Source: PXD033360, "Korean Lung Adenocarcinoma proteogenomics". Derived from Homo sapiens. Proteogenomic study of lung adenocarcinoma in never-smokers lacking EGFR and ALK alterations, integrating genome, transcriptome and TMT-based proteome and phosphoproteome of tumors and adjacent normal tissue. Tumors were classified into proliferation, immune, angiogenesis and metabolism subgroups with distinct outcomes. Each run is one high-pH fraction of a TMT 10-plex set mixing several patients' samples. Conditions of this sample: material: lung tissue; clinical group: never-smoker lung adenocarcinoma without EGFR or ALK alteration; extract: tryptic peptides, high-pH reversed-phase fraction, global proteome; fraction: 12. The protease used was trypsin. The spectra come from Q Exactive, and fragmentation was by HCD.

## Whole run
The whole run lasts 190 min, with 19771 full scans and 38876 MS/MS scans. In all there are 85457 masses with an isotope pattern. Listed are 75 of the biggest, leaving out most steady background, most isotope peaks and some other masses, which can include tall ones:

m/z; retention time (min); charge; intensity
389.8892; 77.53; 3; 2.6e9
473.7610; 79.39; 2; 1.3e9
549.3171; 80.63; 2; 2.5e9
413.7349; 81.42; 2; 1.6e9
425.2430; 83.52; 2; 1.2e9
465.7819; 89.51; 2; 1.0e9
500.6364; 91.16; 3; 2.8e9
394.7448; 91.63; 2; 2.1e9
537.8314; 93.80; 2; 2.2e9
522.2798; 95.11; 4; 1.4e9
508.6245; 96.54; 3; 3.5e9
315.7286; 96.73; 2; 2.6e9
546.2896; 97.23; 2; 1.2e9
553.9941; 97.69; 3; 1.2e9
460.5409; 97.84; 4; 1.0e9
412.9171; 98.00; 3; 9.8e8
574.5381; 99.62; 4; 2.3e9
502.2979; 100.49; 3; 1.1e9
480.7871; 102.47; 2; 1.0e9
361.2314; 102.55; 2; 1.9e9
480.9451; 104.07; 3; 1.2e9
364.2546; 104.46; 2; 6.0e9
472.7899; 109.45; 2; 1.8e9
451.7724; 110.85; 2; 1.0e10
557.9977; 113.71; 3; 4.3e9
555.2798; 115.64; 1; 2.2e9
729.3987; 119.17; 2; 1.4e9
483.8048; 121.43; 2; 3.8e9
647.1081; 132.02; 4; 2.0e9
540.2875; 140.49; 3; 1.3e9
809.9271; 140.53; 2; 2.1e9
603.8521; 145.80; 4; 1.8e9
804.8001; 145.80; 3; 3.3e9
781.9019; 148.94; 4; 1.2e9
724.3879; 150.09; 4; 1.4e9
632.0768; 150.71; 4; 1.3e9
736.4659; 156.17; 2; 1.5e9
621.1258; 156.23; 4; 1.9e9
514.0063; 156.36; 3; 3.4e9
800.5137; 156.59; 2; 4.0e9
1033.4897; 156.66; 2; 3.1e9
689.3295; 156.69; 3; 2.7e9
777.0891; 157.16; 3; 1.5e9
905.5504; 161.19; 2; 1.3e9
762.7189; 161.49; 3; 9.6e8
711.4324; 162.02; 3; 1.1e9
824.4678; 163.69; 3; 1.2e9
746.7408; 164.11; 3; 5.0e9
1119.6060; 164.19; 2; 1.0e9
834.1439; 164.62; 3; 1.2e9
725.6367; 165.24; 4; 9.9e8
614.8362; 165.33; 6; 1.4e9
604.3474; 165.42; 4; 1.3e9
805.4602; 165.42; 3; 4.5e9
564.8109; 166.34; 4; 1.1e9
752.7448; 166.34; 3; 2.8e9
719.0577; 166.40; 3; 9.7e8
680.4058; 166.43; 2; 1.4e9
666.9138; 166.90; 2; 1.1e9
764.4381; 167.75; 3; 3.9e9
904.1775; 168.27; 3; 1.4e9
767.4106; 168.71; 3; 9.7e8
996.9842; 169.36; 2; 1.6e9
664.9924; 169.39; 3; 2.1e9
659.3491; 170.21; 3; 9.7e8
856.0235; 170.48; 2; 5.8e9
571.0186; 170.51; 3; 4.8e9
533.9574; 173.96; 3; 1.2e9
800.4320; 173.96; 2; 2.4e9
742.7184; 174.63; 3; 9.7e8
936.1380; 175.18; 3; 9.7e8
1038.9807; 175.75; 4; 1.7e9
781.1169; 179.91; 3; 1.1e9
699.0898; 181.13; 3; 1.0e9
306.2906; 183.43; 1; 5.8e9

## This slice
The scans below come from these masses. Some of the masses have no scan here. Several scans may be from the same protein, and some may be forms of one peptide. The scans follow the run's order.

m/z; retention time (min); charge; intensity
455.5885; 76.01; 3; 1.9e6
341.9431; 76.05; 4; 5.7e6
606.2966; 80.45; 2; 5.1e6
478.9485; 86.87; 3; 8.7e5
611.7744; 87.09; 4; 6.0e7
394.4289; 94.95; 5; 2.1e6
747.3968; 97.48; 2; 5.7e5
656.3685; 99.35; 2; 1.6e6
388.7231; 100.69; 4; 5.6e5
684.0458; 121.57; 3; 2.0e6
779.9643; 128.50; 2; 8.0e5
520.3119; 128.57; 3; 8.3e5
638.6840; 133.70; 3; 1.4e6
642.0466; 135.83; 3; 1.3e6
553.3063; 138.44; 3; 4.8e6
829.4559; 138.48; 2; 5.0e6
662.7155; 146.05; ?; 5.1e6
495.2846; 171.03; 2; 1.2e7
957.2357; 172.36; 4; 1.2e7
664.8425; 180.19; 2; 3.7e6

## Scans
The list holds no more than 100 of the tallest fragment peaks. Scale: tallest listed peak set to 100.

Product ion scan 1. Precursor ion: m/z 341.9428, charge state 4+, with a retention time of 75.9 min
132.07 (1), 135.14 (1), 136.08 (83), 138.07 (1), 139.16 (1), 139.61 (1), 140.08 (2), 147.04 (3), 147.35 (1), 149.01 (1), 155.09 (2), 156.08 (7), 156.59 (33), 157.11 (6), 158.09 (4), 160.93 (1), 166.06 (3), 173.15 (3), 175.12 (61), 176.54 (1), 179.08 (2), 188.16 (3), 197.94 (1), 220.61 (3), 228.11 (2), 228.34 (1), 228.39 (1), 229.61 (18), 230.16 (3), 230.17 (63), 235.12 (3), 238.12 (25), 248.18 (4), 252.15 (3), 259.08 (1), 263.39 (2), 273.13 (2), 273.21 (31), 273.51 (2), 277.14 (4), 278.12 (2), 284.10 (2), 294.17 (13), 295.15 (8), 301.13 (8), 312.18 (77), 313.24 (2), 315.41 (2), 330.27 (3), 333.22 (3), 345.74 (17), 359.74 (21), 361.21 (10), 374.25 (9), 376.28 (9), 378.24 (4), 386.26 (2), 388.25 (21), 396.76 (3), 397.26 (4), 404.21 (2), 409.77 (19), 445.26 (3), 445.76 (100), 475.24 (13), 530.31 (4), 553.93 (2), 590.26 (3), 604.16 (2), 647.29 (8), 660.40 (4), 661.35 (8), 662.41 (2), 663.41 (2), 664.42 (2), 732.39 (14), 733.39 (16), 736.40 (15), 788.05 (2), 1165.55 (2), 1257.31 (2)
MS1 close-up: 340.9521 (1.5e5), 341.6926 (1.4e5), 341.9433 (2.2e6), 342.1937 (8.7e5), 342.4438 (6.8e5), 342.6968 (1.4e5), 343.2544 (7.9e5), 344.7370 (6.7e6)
What each peak is: imm(Y) 136.08 | y(2)++ 156.59 | y(1)-H2O 157.11 | y(1)-NH3 158.09 | y(1) 175.12 | y(3)-NH3++ 229.61 | intact tag 230.17 | y(3)++ 238.12 | int. YH-CO 273.13 | y(2)-H2O 294.17 | y(2)-NH3 295.15 | int. YH 301.13 | y(2) 312.18 | a(1) 333.22 | b(2)++ 359.74 | b(1) 361.21 | b(3)++ 388.25 | b(4)++ 445.76 | y(3) 475.24 | int. K(+229.16)GD 530.31 | y(4) 590.26 | y(5) 647.29
First choice: (+229.16)-MK(+229.16)GDYHR 99%
From: 14-3-3 protein epsilon (YWHAE, P62258)

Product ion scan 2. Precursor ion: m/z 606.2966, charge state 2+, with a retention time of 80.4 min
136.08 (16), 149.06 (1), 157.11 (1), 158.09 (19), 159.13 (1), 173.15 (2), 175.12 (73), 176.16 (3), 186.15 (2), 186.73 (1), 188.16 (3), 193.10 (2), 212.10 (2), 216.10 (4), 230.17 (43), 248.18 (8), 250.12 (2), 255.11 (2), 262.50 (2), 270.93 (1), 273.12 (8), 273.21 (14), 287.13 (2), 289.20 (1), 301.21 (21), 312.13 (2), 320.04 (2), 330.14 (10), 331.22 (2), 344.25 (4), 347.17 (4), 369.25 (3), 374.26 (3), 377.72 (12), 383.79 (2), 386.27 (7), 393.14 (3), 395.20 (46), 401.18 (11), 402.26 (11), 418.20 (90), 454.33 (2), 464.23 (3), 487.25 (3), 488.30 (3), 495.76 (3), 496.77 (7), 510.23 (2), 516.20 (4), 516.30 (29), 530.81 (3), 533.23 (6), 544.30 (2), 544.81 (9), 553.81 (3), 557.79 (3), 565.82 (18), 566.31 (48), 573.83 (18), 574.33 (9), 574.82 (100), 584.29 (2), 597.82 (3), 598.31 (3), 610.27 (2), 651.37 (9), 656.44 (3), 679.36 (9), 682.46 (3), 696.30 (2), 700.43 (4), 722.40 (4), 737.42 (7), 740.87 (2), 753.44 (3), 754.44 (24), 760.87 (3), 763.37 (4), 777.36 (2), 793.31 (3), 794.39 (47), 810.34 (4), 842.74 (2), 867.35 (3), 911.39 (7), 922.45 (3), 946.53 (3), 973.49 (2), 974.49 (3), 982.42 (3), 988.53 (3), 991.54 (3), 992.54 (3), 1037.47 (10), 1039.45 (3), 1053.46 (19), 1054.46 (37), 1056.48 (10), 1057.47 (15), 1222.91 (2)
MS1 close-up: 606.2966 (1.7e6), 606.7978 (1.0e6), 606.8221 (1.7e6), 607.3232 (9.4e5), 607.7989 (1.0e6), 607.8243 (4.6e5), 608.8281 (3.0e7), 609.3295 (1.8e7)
What each peak is: imm(Y) 136.08 | y(1)-H2O 157.11 | y(1)-NH3 158.09 | y(1) 175.12 | int. TN 216.10 | intact tag 230.17 | y(2)-NH3 273.12 | a(1) 273.21 | b(1) 301.21 | y(3)-NH3 330.14 | y(3) 347.17 | a(2) 374.26 | int. NYN(+0.98) 393.14 | y(4)-NH3 401.18 | b(2) 402.26 | y(4) 418.20 | a(3) 488.30 | y(5)-NH3 516.20 | b(3) 516.30 | y(5) 533.23 | a(4) 651.37 | b(4) 679.36 | y(6) 696.30 | b(5)-NH3 777.36 | y(7)-NH3 793.31 | b(5) 794.39 | y(7) 810.34 | y(8) 911.39 | b(7) 922.45 | b(8) 1037.47
First choice: (+229.16)-ATNYN(+0.98)AGDR 99%
From: Lysozyme C (LYZ, P61626)

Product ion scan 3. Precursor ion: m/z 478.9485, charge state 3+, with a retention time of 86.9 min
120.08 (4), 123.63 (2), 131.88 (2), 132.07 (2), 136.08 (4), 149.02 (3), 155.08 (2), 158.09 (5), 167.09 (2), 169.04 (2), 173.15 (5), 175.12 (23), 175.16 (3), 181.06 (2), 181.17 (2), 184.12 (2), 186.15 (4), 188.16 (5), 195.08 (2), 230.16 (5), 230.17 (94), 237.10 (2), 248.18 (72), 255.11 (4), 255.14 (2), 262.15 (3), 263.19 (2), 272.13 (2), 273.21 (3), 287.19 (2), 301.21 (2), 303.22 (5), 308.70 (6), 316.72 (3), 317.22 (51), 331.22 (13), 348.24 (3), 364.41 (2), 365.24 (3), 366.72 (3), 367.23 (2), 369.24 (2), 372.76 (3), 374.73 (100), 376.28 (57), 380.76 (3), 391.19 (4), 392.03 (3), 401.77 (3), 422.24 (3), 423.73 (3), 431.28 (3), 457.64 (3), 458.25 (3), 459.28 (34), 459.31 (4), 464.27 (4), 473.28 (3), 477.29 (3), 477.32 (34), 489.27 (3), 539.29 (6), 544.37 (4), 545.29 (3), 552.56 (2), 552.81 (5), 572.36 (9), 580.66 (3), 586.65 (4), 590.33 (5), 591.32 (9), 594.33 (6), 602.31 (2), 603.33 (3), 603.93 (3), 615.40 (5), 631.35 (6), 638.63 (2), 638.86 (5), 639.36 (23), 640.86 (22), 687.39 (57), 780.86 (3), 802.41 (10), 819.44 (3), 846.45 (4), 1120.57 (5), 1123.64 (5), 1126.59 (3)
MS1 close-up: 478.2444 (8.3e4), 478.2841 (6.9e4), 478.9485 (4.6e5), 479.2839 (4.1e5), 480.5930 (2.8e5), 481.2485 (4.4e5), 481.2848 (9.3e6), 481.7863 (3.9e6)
What each peak is: y(2)-H2O++ 230.16 | intact tag 230.17 | int. DR 272.13 | a(1) 303.22 | y(3)-NH3++ 308.70 | y(3)++ 317.22 | b(1) 331.22 | y(4)++ 374.73 | y(1) 376.28 | y(5)-NH3++ 423.73 | a(2) 431.28 | b(2) 459.28 | y(2)-H2O 459.31 | y(2) 477.32 | a(3) 544.37 | y(7)++ 552.81 | b(3) 572.36 | b(4) 687.39 | b(5) 802.41 | y(5)-NH3 846.45
First choice: (+229.16)-TQLDDRTK(+229.16) 99%
From: Cohesin subunit SA-2 (STAG2, Q8N3U4)

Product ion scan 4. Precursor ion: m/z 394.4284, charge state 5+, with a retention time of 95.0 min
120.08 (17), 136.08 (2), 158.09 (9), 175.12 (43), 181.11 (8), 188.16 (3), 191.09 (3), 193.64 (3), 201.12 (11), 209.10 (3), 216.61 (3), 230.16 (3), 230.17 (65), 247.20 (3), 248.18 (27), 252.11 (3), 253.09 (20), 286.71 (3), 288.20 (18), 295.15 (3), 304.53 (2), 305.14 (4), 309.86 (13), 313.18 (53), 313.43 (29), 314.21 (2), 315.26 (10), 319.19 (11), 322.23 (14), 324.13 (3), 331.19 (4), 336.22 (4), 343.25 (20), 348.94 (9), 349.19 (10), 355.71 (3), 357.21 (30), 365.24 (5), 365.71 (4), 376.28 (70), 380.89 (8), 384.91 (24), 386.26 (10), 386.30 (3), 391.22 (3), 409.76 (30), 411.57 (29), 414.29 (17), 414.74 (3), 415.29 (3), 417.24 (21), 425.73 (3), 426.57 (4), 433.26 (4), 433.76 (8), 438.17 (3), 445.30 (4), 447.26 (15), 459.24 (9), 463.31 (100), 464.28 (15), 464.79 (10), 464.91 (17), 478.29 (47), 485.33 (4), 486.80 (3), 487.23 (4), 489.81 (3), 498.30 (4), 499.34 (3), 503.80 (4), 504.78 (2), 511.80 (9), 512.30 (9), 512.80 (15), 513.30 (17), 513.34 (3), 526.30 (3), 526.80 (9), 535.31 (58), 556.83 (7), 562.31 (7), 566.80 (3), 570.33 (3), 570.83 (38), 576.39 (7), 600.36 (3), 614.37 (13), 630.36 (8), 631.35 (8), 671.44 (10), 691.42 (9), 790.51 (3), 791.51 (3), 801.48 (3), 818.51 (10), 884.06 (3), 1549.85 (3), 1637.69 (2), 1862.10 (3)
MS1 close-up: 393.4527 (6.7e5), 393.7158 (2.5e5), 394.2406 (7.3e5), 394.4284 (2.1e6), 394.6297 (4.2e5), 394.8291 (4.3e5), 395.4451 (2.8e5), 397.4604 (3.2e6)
What each peak is: imm(F) 120.08 | int. AH-CO 181.11 | b(1)++ 193.64 | int. LS 201.12 | int. AH 209.10 | intact tag 230.17 | int. HN 252.11 | int. HD 253.09 | b(6)+++ 319.19 | int. AHD 324.13 | b(4)++ 336.22 | b(7)+++ 357.21 | y(1) 376.28 | b(8)+++ 380.89 | b(5)++ 409.76 | y(5)++ 414.74 | b(9)+++ 426.57 | int. NAHD 438.17 | y(2)-H2O 445.30 | y(2) 463.31 | b(10)+++ 464.91 | b(6)++ 478.29 | b(7)-H2O++ 526.30 | b(7)-NH3++ 526.80 | b(7)++ 535.31 | b(8)-NH3++ 562.31 | y(8)-H2O++ 566.80 | b(8)++ 570.83 | y(3) 576.39 | b(9)-H2O++ 630.36 | b(4) 671.44 | y(4) 691.42 | a(5) 790.51 | b(5)-NH3 801.48 | b(5) 818.51
First choice: (+229.16)-RITAFHNAHDLSK(+229.16) 99%
From: Cohesin subunit SA-2 (STAG2, Q8N3U4)

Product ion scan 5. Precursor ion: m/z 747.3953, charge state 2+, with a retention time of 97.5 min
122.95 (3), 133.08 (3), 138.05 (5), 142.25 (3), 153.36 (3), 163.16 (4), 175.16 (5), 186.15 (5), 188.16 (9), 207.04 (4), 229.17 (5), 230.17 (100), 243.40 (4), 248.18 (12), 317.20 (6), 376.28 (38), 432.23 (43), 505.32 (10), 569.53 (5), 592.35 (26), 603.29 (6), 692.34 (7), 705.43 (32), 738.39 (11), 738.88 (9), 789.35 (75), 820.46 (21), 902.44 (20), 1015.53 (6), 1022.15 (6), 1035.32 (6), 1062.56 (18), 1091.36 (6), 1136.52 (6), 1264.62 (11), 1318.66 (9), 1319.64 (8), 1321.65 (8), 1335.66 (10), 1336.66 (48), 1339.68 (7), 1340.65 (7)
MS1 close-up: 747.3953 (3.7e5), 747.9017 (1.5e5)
What each peak is: intact tag 230.17 | b(1) 317.20 | y(1) 376.28 | b(2) 432.23 | y(2) 505.32 | y(3) 592.35 | b(4) 603.29 | y(4) 705.43 | parent-H2O++ 738.39 | parent-NH3++ 738.88 | b(6) 789.35 | y(5) 820.46 | b(7) 902.44 | y(8) 1062.56
First choice: (+229.16)-SDGNADISEK(+229.16) 99%
From: Actin remodeling regulator NHS (NHS, Q6T4R5)

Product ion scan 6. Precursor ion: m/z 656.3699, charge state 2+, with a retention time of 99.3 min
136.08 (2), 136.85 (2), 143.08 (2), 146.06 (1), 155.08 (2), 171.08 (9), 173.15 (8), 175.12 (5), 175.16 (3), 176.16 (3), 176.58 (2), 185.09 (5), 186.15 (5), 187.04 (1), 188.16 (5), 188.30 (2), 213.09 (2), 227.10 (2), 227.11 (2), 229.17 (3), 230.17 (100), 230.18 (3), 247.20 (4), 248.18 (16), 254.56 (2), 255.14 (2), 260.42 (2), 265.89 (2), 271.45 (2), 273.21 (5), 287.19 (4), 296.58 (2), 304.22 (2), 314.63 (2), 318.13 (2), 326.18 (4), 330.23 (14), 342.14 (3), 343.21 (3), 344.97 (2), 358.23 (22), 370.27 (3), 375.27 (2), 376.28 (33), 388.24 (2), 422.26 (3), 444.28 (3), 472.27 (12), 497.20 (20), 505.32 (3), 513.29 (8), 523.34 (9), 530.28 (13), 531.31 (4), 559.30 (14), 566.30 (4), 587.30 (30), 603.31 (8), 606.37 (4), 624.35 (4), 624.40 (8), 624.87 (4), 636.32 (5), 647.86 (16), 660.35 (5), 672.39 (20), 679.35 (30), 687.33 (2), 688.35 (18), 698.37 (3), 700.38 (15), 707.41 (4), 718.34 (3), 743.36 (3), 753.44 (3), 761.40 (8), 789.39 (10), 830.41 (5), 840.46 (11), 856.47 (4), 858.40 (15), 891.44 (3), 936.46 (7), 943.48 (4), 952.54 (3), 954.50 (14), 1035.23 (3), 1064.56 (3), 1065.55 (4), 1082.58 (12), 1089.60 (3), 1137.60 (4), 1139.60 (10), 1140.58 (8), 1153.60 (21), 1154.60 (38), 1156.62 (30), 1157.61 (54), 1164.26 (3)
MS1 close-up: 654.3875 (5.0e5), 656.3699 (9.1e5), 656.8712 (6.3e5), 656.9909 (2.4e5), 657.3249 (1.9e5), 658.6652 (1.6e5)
What each peak is: intact tag 230.17 | int. SET 318.13 | a(1) 330.23 | b(1) 358.23 | y(1) 376.28 | a(2) 444.28 | b(2) 472.27 | y(2) 523.34 | a(3) 531.31 | b(3) 559.30 | y(3) 624.40 | parent-NH3++ 647.86 | a(4) 660.35 | b(4) 688.35 | y(4) 753.44 | a(5) 761.40 | b(5) 789.39 | y(5) 840.46 | b(6) 936.46 | y(6) 954.50
First choice: (+229.16)-QNSETFK(+229.16) 99%
From: FYVE, RhoGEF and PH domain-containing protein 3 (FGD3, Q5JSP0)
Further peaks fit a co-eluting peptide: (+229.16)-MQNDTAENETTEK(+229.16), 3+, precursor 656.99. Ions: y(2) 505.32 | b(3) 603.31 | y(3) 606.37 | y(4) 707.41 | b(4) 718.34

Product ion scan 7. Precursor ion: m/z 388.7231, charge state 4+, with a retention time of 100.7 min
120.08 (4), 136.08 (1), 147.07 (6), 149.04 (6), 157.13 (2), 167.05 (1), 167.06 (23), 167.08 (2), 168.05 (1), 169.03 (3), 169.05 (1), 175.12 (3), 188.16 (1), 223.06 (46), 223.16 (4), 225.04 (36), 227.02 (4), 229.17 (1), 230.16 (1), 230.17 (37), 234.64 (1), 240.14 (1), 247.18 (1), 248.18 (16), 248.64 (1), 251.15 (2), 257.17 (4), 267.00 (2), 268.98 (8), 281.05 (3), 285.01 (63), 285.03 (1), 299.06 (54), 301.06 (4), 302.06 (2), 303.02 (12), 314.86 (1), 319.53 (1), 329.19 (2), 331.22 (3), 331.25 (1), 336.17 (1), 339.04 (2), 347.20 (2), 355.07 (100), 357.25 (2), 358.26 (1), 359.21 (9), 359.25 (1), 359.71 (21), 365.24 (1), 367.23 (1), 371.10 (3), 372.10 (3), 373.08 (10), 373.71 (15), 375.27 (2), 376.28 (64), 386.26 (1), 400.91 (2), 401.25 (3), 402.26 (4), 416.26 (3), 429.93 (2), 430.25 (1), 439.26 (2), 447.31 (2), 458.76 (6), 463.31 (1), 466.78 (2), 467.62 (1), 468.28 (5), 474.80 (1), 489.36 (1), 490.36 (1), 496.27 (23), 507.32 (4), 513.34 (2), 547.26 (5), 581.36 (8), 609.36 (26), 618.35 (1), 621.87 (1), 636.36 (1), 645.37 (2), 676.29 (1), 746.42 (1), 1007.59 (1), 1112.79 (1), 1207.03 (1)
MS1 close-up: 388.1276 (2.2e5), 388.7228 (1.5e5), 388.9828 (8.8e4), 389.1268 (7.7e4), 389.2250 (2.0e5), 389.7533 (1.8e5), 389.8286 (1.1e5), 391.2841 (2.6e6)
What each peak is: intact tag 230.17 | b(2)++ 248.64 | a(1) 331.22 | y(4)++ 347.20 | y(1)-H2O 358.26 | b(1) 359.21 | y(1)-NH3 359.25 | b(4)++ 373.71 | y(1) 376.28 | b(5)++ 430.25 | b(6)++ 458.76 | a(2) 468.28 | b(2) 496.27 | y(2) 507.32 | a(3) 581.36 | b(3) 609.36 | y(3)-H2O 618.35 | y(3) 636.36 | b(4) 746.42
First choice: (+229.16)-EHIHIGEMK(+229.16) 99%
From: TBC1 domain family member 1 (TBC1D1, Q86TI0)

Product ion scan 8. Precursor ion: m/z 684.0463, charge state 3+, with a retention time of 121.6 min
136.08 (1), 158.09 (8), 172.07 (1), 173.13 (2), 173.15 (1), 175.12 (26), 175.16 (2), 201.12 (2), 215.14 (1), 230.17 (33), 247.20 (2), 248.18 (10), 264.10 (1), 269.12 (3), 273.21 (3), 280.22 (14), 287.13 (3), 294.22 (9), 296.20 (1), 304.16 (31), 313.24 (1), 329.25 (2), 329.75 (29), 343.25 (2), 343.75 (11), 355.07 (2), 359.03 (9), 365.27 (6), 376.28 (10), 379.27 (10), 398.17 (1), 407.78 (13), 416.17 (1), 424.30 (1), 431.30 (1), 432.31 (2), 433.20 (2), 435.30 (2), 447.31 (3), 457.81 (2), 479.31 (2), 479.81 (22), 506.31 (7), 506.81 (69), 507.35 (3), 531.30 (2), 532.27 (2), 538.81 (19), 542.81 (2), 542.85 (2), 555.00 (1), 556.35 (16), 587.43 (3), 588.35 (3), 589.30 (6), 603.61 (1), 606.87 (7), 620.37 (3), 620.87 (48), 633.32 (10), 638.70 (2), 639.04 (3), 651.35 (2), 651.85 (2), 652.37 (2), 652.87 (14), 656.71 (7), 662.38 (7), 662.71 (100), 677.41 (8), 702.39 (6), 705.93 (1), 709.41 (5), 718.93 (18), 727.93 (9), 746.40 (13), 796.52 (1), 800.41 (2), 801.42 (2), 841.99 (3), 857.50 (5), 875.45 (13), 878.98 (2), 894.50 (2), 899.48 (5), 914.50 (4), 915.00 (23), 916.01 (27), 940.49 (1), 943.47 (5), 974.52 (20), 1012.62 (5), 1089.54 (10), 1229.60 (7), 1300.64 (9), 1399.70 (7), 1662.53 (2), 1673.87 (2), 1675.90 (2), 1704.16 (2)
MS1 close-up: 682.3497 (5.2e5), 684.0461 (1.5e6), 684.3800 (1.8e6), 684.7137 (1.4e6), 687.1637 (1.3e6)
What each peak is: y(1)-NH3 158.09 | y(1) 175.12 | intact tag 230.17 | y(2)-NH3 287.13 | b(1)++ 294.22 | y(2) 304.16 | b(2)++ 343.75 | b(3)++ 379.27 | b(4)++ 407.78 | y(3)-NH3 416.17 | y(3) 433.20 | y(4) 532.27 | b(6)++ 538.81 | b(1) 587.43 | b(7)++ 588.35 | y(5) 633.32 | b(8)++ 652.87 | parent-CH4SO+++ 662.71 | b(9)++ 709.41 | y(6) 746.40 | y(7) 875.45 | y(8) 974.52 | b(6)-CH4SO 1012.62 | y(9) 1089.54 | y(11)-CH4SO 1229.60 | y(12)-CH4SO 1300.64 | y(13)-CH4SO 1399.70
First choice: (+229.16)-K(+229.16)VAGM(+15.99)DVELTVEER 99%
From: 14-3-3 protein epsilon (YWHAE, P62258)

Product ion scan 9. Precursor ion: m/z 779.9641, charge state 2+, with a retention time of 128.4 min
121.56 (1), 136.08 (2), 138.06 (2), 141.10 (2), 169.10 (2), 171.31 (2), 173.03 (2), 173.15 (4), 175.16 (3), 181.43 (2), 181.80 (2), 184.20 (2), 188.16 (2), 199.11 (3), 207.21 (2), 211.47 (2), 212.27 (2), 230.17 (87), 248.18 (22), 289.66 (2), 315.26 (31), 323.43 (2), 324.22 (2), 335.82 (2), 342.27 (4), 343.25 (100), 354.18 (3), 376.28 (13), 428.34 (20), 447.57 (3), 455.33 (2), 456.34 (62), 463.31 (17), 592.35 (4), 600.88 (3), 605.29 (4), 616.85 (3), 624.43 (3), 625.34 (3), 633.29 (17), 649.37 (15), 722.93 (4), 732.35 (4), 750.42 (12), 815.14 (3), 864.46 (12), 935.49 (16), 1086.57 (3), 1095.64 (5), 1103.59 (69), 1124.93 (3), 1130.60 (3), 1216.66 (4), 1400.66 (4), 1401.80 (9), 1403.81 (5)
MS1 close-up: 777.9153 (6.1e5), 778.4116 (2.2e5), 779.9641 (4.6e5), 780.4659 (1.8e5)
What each peak is: int. PA-CO 141.10 | int. PA 169.10 | intact tag 230.17 | a(1) 315.26 | b(1) 343.25 | int. PAAN 354.18 | y(1) 376.28 | a(2) 428.34 | b(2) 456.34 | y(2) 463.31 | y(3) 592.35 | b(4) 624.43 | y(4) 649.37 | y(5) 750.42 | y(6) 864.46 | y(7) 935.49 | y(9)-NH3 1086.57 | y(9) 1103.59 | y(10) 1216.66
First choice: (+229.16)-LIPAANTGESK(+229.16) 99%
From: 14-3-3 protein epsilon (YWHAE, P62258)

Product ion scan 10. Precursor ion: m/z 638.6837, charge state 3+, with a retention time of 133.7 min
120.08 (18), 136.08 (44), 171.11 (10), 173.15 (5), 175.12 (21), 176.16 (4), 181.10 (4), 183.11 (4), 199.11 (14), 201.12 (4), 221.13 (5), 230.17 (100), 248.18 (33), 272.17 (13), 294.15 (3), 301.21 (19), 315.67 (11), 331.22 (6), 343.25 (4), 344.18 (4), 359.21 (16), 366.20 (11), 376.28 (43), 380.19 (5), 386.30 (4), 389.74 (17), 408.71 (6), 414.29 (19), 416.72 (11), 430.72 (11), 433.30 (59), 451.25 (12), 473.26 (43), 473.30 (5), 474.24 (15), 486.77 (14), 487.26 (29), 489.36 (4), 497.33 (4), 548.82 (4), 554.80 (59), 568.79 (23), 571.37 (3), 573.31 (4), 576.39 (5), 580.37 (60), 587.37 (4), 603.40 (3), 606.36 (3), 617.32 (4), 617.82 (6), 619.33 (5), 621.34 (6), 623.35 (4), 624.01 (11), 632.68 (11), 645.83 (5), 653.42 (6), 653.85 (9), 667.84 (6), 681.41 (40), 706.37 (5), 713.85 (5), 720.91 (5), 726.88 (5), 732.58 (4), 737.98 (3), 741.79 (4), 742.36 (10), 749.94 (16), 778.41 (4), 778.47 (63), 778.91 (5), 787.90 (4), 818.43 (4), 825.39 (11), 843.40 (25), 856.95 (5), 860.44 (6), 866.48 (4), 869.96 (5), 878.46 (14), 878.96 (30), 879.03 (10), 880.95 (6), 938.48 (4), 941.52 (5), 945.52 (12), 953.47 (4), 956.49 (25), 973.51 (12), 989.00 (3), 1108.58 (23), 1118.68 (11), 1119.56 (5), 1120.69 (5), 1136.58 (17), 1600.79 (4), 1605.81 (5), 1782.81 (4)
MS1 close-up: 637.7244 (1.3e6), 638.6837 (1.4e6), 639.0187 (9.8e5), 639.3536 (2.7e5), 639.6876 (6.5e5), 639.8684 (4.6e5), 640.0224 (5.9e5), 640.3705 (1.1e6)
What each peak is: imm(F) 120.08 | imm(Y) 136.08 | int. PT-CO 171.11 | int. PT-H2O 181.10 | int. PT 199.11 | intact tag 230.17 | b(3)++ 315.67 | a(1) 331.22 | b(1) 359.21 | y(1) 376.28 | b(4)++ 380.19 | y(5)++ 389.74 | b(5)++ 430.72 | y(2) 433.30 | b(2) 474.24 | b(6)++ 487.26 | b(7)++ 568.79 | y(3) 580.37 | b(8)++ 617.32 | b(8)++ 13C 617.82 | parent-H2O+++ 632.68 | b(9)++ 667.84 | y(4) 681.41 | y(10)++ 720.91 | b(4)-NH3 742.36 | y(5) 778.47 | b(5)-NH3 843.40 | b(5) 860.44 | y(6) 941.52 | a(6) 945.52 | b(6)-NH3 956.49 | b(6) 973.51 | a(7) 1108.58 | b(7)-NH3 1119.56 | b(7) 1136.58
First choice: (+229.16)-EDRETLYPTFGK(+229.16) 99%
From: V-type proton ATPase subunit d 2 (ATP6V0D2, Q8N8Y2)

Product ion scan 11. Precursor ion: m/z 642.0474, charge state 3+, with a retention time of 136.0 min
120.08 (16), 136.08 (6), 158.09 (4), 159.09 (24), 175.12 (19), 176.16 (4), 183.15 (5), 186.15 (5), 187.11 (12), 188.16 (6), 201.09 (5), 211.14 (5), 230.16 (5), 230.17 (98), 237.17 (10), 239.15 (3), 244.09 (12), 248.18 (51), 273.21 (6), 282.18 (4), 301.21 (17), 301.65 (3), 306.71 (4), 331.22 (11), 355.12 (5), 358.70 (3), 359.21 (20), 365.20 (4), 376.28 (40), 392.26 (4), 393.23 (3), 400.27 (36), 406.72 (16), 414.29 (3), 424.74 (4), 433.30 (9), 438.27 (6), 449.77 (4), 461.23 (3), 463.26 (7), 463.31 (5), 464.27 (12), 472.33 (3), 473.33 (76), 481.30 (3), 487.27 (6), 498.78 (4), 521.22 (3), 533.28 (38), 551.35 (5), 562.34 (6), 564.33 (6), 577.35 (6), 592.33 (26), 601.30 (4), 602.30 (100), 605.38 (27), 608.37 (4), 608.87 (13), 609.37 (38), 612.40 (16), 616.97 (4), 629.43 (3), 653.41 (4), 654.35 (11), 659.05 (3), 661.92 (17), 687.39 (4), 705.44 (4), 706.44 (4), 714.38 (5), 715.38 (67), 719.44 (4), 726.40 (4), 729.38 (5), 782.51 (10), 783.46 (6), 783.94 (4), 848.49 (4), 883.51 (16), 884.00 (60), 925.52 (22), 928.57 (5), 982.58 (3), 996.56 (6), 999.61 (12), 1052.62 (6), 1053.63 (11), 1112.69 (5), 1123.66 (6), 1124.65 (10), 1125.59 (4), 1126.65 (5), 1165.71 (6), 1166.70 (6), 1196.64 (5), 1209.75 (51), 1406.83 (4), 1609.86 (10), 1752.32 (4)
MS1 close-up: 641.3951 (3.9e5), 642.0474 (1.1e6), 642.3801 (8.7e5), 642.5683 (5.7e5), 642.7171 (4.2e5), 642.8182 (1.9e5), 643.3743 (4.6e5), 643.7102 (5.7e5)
What each peak is: int. LP-CO 183.15 | int. AE 201.09 | int. LP 211.14 | intact tag 230.17 | y(2)++ 237.17 | int. QD 244.09 | int. PLA 282.18 | y(3)-NH3++ 306.71 | a(1) 331.22 | b(1) 359.21 | y(1) 376.28 | y(5)++ 400.27 | y(2) 473.33 | b(2) 487.27 | b(3) 602.30 | y(9)++ 605.38 | y(3)-NH3 612.40 | y(3) 629.43 | y(10)-NH3++ 653.41 | y(10)++ 661.92 | a(4) 687.39 | b(4) 715.38 | y(11)++ 719.44 | b(11)++ 726.40 | y(5)-NH3 782.51 | y(12)++ 783.46 | b(6) 925.52 | y(6) 928.57 | b(7) 996.56 | y(7) 999.61 | y(8) 1112.69 | b(8) 1125.59 | b(9) 1196.64 | y(9) 1209.75
First choice: (+229.16)-EQDLPLAEAVRPK(+229.16) 99%
From: Synapse-associated protein 1 (SYAP1, Q96A49)

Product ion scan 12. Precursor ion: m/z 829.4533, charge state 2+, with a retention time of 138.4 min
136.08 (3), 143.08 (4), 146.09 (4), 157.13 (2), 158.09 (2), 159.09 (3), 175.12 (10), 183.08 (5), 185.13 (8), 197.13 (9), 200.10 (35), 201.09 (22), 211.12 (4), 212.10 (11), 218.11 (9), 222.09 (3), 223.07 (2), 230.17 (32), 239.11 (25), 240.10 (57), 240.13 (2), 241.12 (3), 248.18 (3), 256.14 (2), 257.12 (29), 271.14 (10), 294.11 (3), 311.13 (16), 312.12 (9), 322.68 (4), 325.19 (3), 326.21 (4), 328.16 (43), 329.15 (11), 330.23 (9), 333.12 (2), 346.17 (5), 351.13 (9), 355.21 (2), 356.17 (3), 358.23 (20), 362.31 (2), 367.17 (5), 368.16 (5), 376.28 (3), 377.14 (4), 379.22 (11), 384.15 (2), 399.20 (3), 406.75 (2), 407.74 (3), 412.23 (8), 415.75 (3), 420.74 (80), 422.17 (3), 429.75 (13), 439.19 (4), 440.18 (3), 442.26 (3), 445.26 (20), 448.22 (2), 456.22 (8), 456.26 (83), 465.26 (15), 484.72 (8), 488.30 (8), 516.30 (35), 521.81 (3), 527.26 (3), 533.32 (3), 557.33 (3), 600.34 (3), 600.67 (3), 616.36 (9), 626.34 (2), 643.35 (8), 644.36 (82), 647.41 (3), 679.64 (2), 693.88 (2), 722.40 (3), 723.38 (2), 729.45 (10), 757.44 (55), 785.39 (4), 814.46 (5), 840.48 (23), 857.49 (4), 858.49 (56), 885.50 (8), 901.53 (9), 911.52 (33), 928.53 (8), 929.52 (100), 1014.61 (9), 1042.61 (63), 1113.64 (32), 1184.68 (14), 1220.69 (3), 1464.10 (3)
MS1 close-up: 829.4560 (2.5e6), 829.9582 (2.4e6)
What each peak is: int. AA 143.08 | int. AL-CO 157.13 | int. AL 185.13 | y(2)-H2O 200.10 | y(2)-NH3 201.09 | y(2) 218.11 | intact tag 230.17 | int. QQ 257.12 | int. AAQ 271.14 | y(3)-H2O 328.16 | y(3)-NH3 329.15 | a(1) 330.23 | y(3) 346.17 | b(1) 358.23 | int. AAQQ 399.20 | b(2) 445.26 | y(4)-H2O 456.22 | a(3) 488.30 | b(3) 516.30 | a(4) 616.36 | b(4)-H2O 626.34 | b(4) 644.36 | a(5) 729.45 | b(5) 757.44 | b(6)-H2O 840.48 | b(6) 858.49 | a(7) 901.53 | b(7)-H2O 911.52 | b(7) 929.52 | a(8) 1014.61 | b(8) 1042.61 | b(9) 1113.64 | b(10) 1184.68
First choice: (+229.16)-QSAQLTALAAQQQA 99%
From: Synapse-associated protein 1 (SYAP1, Q96A49)

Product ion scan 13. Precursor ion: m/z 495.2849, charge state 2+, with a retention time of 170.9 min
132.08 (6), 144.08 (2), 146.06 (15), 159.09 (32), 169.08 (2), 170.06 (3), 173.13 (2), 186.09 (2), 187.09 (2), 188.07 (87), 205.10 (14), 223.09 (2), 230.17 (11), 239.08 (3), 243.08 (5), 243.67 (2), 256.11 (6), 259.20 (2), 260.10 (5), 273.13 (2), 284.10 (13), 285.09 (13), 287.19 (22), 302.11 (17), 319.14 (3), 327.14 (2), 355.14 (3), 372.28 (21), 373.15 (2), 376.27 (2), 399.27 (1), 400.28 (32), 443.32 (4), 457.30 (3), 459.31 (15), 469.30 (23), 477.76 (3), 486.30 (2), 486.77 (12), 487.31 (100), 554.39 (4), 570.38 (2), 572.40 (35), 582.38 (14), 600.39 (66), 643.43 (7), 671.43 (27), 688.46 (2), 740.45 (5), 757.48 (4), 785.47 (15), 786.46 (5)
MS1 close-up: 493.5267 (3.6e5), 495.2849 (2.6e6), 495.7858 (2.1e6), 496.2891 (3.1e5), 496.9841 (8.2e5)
What each peak is: imm(W) 159.09 | int. AN 186.09 | y(1)-H2O 187.09 | y(1) 205.10 | intact tag 230.17 | a(1) 259.20 | b(1) 287.19 | y(2)-NH3 302.11 | y(2) 319.14 | a(2) 372.28 | y(3)-NH3 373.15 | b(2) 400.28 | a(3) 459.31 | b(3)-H2O 469.30 | parent-NH3++ 486.77 | b(3) 487.31 | a(4) 572.40 | b(4)-H2O 582.38 | b(4) 600.39 | a(5) 643.43 | b(5) 671.43 | a(6) 757.48 | b(6) 785.47
First choice: (+229.16)-GISLANW 99%
From: Lysozyme C (LYZ, P61626)

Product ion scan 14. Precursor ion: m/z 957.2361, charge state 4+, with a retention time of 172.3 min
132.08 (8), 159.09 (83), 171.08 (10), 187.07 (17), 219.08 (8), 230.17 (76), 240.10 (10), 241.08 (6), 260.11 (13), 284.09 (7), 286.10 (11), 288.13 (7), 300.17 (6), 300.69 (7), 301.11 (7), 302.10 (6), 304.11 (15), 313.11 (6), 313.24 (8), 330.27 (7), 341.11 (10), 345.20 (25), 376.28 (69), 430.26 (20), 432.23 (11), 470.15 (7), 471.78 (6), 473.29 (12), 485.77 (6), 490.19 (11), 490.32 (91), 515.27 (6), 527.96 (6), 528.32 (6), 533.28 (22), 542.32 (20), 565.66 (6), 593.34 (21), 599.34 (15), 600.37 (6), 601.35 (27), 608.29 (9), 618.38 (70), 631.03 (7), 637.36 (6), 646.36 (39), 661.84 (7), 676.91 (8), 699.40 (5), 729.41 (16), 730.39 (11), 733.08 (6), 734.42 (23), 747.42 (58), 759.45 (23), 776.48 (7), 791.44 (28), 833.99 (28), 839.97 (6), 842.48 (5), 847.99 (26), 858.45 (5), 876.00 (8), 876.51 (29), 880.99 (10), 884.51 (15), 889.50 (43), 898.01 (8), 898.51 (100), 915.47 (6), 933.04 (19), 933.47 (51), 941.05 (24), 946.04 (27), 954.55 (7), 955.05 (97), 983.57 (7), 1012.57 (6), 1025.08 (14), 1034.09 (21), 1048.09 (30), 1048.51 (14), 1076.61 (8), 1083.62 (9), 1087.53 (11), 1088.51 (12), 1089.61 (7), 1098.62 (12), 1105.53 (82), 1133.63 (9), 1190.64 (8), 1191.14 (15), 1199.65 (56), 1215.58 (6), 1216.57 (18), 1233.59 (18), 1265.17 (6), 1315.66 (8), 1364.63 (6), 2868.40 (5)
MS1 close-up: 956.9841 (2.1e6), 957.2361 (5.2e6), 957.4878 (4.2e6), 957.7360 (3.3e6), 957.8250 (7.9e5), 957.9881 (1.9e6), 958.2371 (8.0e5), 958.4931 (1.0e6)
What each peak is: imm(W) 159.09 | int. GE 187.07 | intact tag 230.17 | int. MQ 260.11 | int. DGE-H2O 284.09 | int. TSD-H2O 286.10 | int. WT 288.13 | int. LW 300.17 | int. QGD 301.11 | int. DGE 302.10 | int. TSD 304.11 | b(1) 345.20 | y(1) 376.28 | b(2) 432.23 | y(2)-NH3 473.29 | int. WTSD 490.19 | y(2) 490.32 | b(3)-H2O 515.27 | b(3) 533.28 | y(3)-H2O 600.37 | y(3)-NH3 601.35 | y(9)-H2O++ 608.29 | y(3) 618.38 | b(4) 646.36 | y(4)-H2O 729.41 | y(4)-NH3 730.39 | y(4) 747.42 | b(5) 759.45 | b(6)-CH4SO 842.48 | y(5)-H2O 858.45 | y(6)-H2O 915.47 | y(7) 1048.51 | b(8)-CH4SO 1083.62 | y(8)-H2O 1087.53 | y(8)-NH3 1088.51 | y(8) 1105.53 | y(9)-H2O 1215.58 | y(9)-NH3 1216.57 | y(9) 1233.59 | y(10) 1364.63
First choice: (+229.16)-DSTLIM(+15.99)QLLRDNLTLWTSDMQGDGEEQNK(+229.16) 90%
From: 14-3-3 protein epsilon (YWHAE, P62258)

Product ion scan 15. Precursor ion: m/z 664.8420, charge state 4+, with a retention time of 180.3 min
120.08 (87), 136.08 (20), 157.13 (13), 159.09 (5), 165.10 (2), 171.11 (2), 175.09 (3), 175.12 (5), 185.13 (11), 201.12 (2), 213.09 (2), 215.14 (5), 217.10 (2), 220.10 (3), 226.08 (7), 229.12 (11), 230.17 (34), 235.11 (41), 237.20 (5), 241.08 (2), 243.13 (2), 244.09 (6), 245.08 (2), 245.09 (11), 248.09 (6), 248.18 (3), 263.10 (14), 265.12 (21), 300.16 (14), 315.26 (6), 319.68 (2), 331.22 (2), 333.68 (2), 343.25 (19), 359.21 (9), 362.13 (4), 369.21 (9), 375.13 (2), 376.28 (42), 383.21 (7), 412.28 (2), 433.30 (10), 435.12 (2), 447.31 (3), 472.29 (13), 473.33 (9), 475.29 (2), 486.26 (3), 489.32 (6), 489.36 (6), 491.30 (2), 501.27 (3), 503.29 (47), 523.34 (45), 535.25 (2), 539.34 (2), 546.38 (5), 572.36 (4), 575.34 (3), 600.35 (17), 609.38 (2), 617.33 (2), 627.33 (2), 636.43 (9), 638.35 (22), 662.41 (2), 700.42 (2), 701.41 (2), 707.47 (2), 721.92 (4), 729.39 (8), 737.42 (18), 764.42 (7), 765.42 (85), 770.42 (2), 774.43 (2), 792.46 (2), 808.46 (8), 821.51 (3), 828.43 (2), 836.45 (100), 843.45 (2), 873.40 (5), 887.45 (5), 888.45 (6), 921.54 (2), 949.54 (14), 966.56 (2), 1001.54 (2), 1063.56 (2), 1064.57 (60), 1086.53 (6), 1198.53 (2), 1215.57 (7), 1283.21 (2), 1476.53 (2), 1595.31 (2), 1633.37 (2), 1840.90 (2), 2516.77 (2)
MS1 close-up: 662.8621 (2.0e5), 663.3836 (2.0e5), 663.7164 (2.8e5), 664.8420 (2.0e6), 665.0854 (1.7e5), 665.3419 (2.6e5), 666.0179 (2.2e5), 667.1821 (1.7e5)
What each peak is: imm(F) 120.08 | intact tag 230.17 | a(1) 331.22 | b(1) 359.21 | int. ENM 375.13 | y(1) 376.28 | b(2) 472.29 | y(2) 523.34 | a(3) 572.36 | b(3) 600.35 | y(3) 636.43 | a(4) 701.41 | y(4) 707.47 | b(4) 729.39 | y(5) 821.51 | b(5) 843.45 | b(7) 1086.53 | b(8)-NH3 1198.53 | b(8) 1215.57
First choice: (+229.16)-ELQENQDEIENMMNAIFK(+229.16) at M+2 85%; another sequence or form 15%
From: Cohesin subunit SA-2 (STAG2, Q8N3U4)

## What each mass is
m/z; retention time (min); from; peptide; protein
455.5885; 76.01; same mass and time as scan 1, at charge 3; (+229.16)-MK(+229.16)GDYHR; YWHAE
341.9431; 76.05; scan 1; (+229.16)-MK(+229.16)GDYHR; YWHAE
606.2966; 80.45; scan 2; (+229.16)-ATNYN(+0.98)AGDR; LYZ
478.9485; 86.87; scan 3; (+229.16)-TQLDDRTK(+229.16); STAG2
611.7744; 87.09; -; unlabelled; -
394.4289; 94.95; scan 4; (+229.16)-RITAFHNAHDLSK(+229.16); STAG2
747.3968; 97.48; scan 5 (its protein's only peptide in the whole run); (+229.16)-SDGNADISEK(+229.16); NHS (rests on one peptide)
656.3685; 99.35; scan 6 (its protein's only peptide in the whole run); (+229.16)-QNSETFK(+229.16); FGD3 (rests on one peptide)
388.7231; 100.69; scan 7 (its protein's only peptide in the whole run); (+229.16)-EHIHIGEMK(+229.16); TBC1D1 (rests on one peptide)
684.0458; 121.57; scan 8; (+229.16)-K(+229.16)VAGM(+15.99)DVELTVEER; YWHAE
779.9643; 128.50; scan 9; (+229.16)-LIPAANTGESK(+229.16); YWHAE
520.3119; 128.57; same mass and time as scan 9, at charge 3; (+229.16)-LIPAANTGESK(+229.16); YWHAE
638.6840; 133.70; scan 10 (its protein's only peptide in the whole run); (+229.16)-EDRETLYPTFGK(+229.16); ATP6V0D2 (rests on one peptide)
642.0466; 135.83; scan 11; (+229.16)-EQDLPLAEAVRPK(+229.16); SYAP1
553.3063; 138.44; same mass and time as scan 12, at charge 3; (+229.16)-QSAQLTALAAQQQA; SYAP1
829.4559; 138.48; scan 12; (+229.16)-QSAQLTALAAQQQA; SYAP1
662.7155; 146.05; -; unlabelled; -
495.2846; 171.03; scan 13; (+229.16)-GISLANW; LYZ
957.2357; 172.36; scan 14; (+229.16)-DSTLIM(+15.99)QLLRDNLTLWTSDMQGDGEEQNK(+229.16); YWHAE
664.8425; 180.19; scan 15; (+229.16)-ELQENQDEIENMMNAIFK(+229.16) at M+2; STAG2

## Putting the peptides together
- Scans 1, 8, 9 and 14: 4 peptides of 14-3-3 protein epsilon (YWHAE, P62258). These scans cover residues 29-42, 108-118, 124-130 and 216-244 of its 255 residues.
- Scans 2 and 13: 2 peptides of Lysozyme C (LYZ, P61626). These scans cover residues 40-46 and 60-68 of its 148 residues.
- Scans 3, 4 and 15: 3 peptides of Cohesin subunit SA-2 (STAG2, Q8N3U4). These scans cover residues 273-290, 555-562 and 693-705 of its 1231 residues.
- Scans 11 and 12: 2 peptides of Synapse-associated protein 1 (SYAP1, Q96A49). These scans cover residues 211-224 and 235-247 of its 352 residues.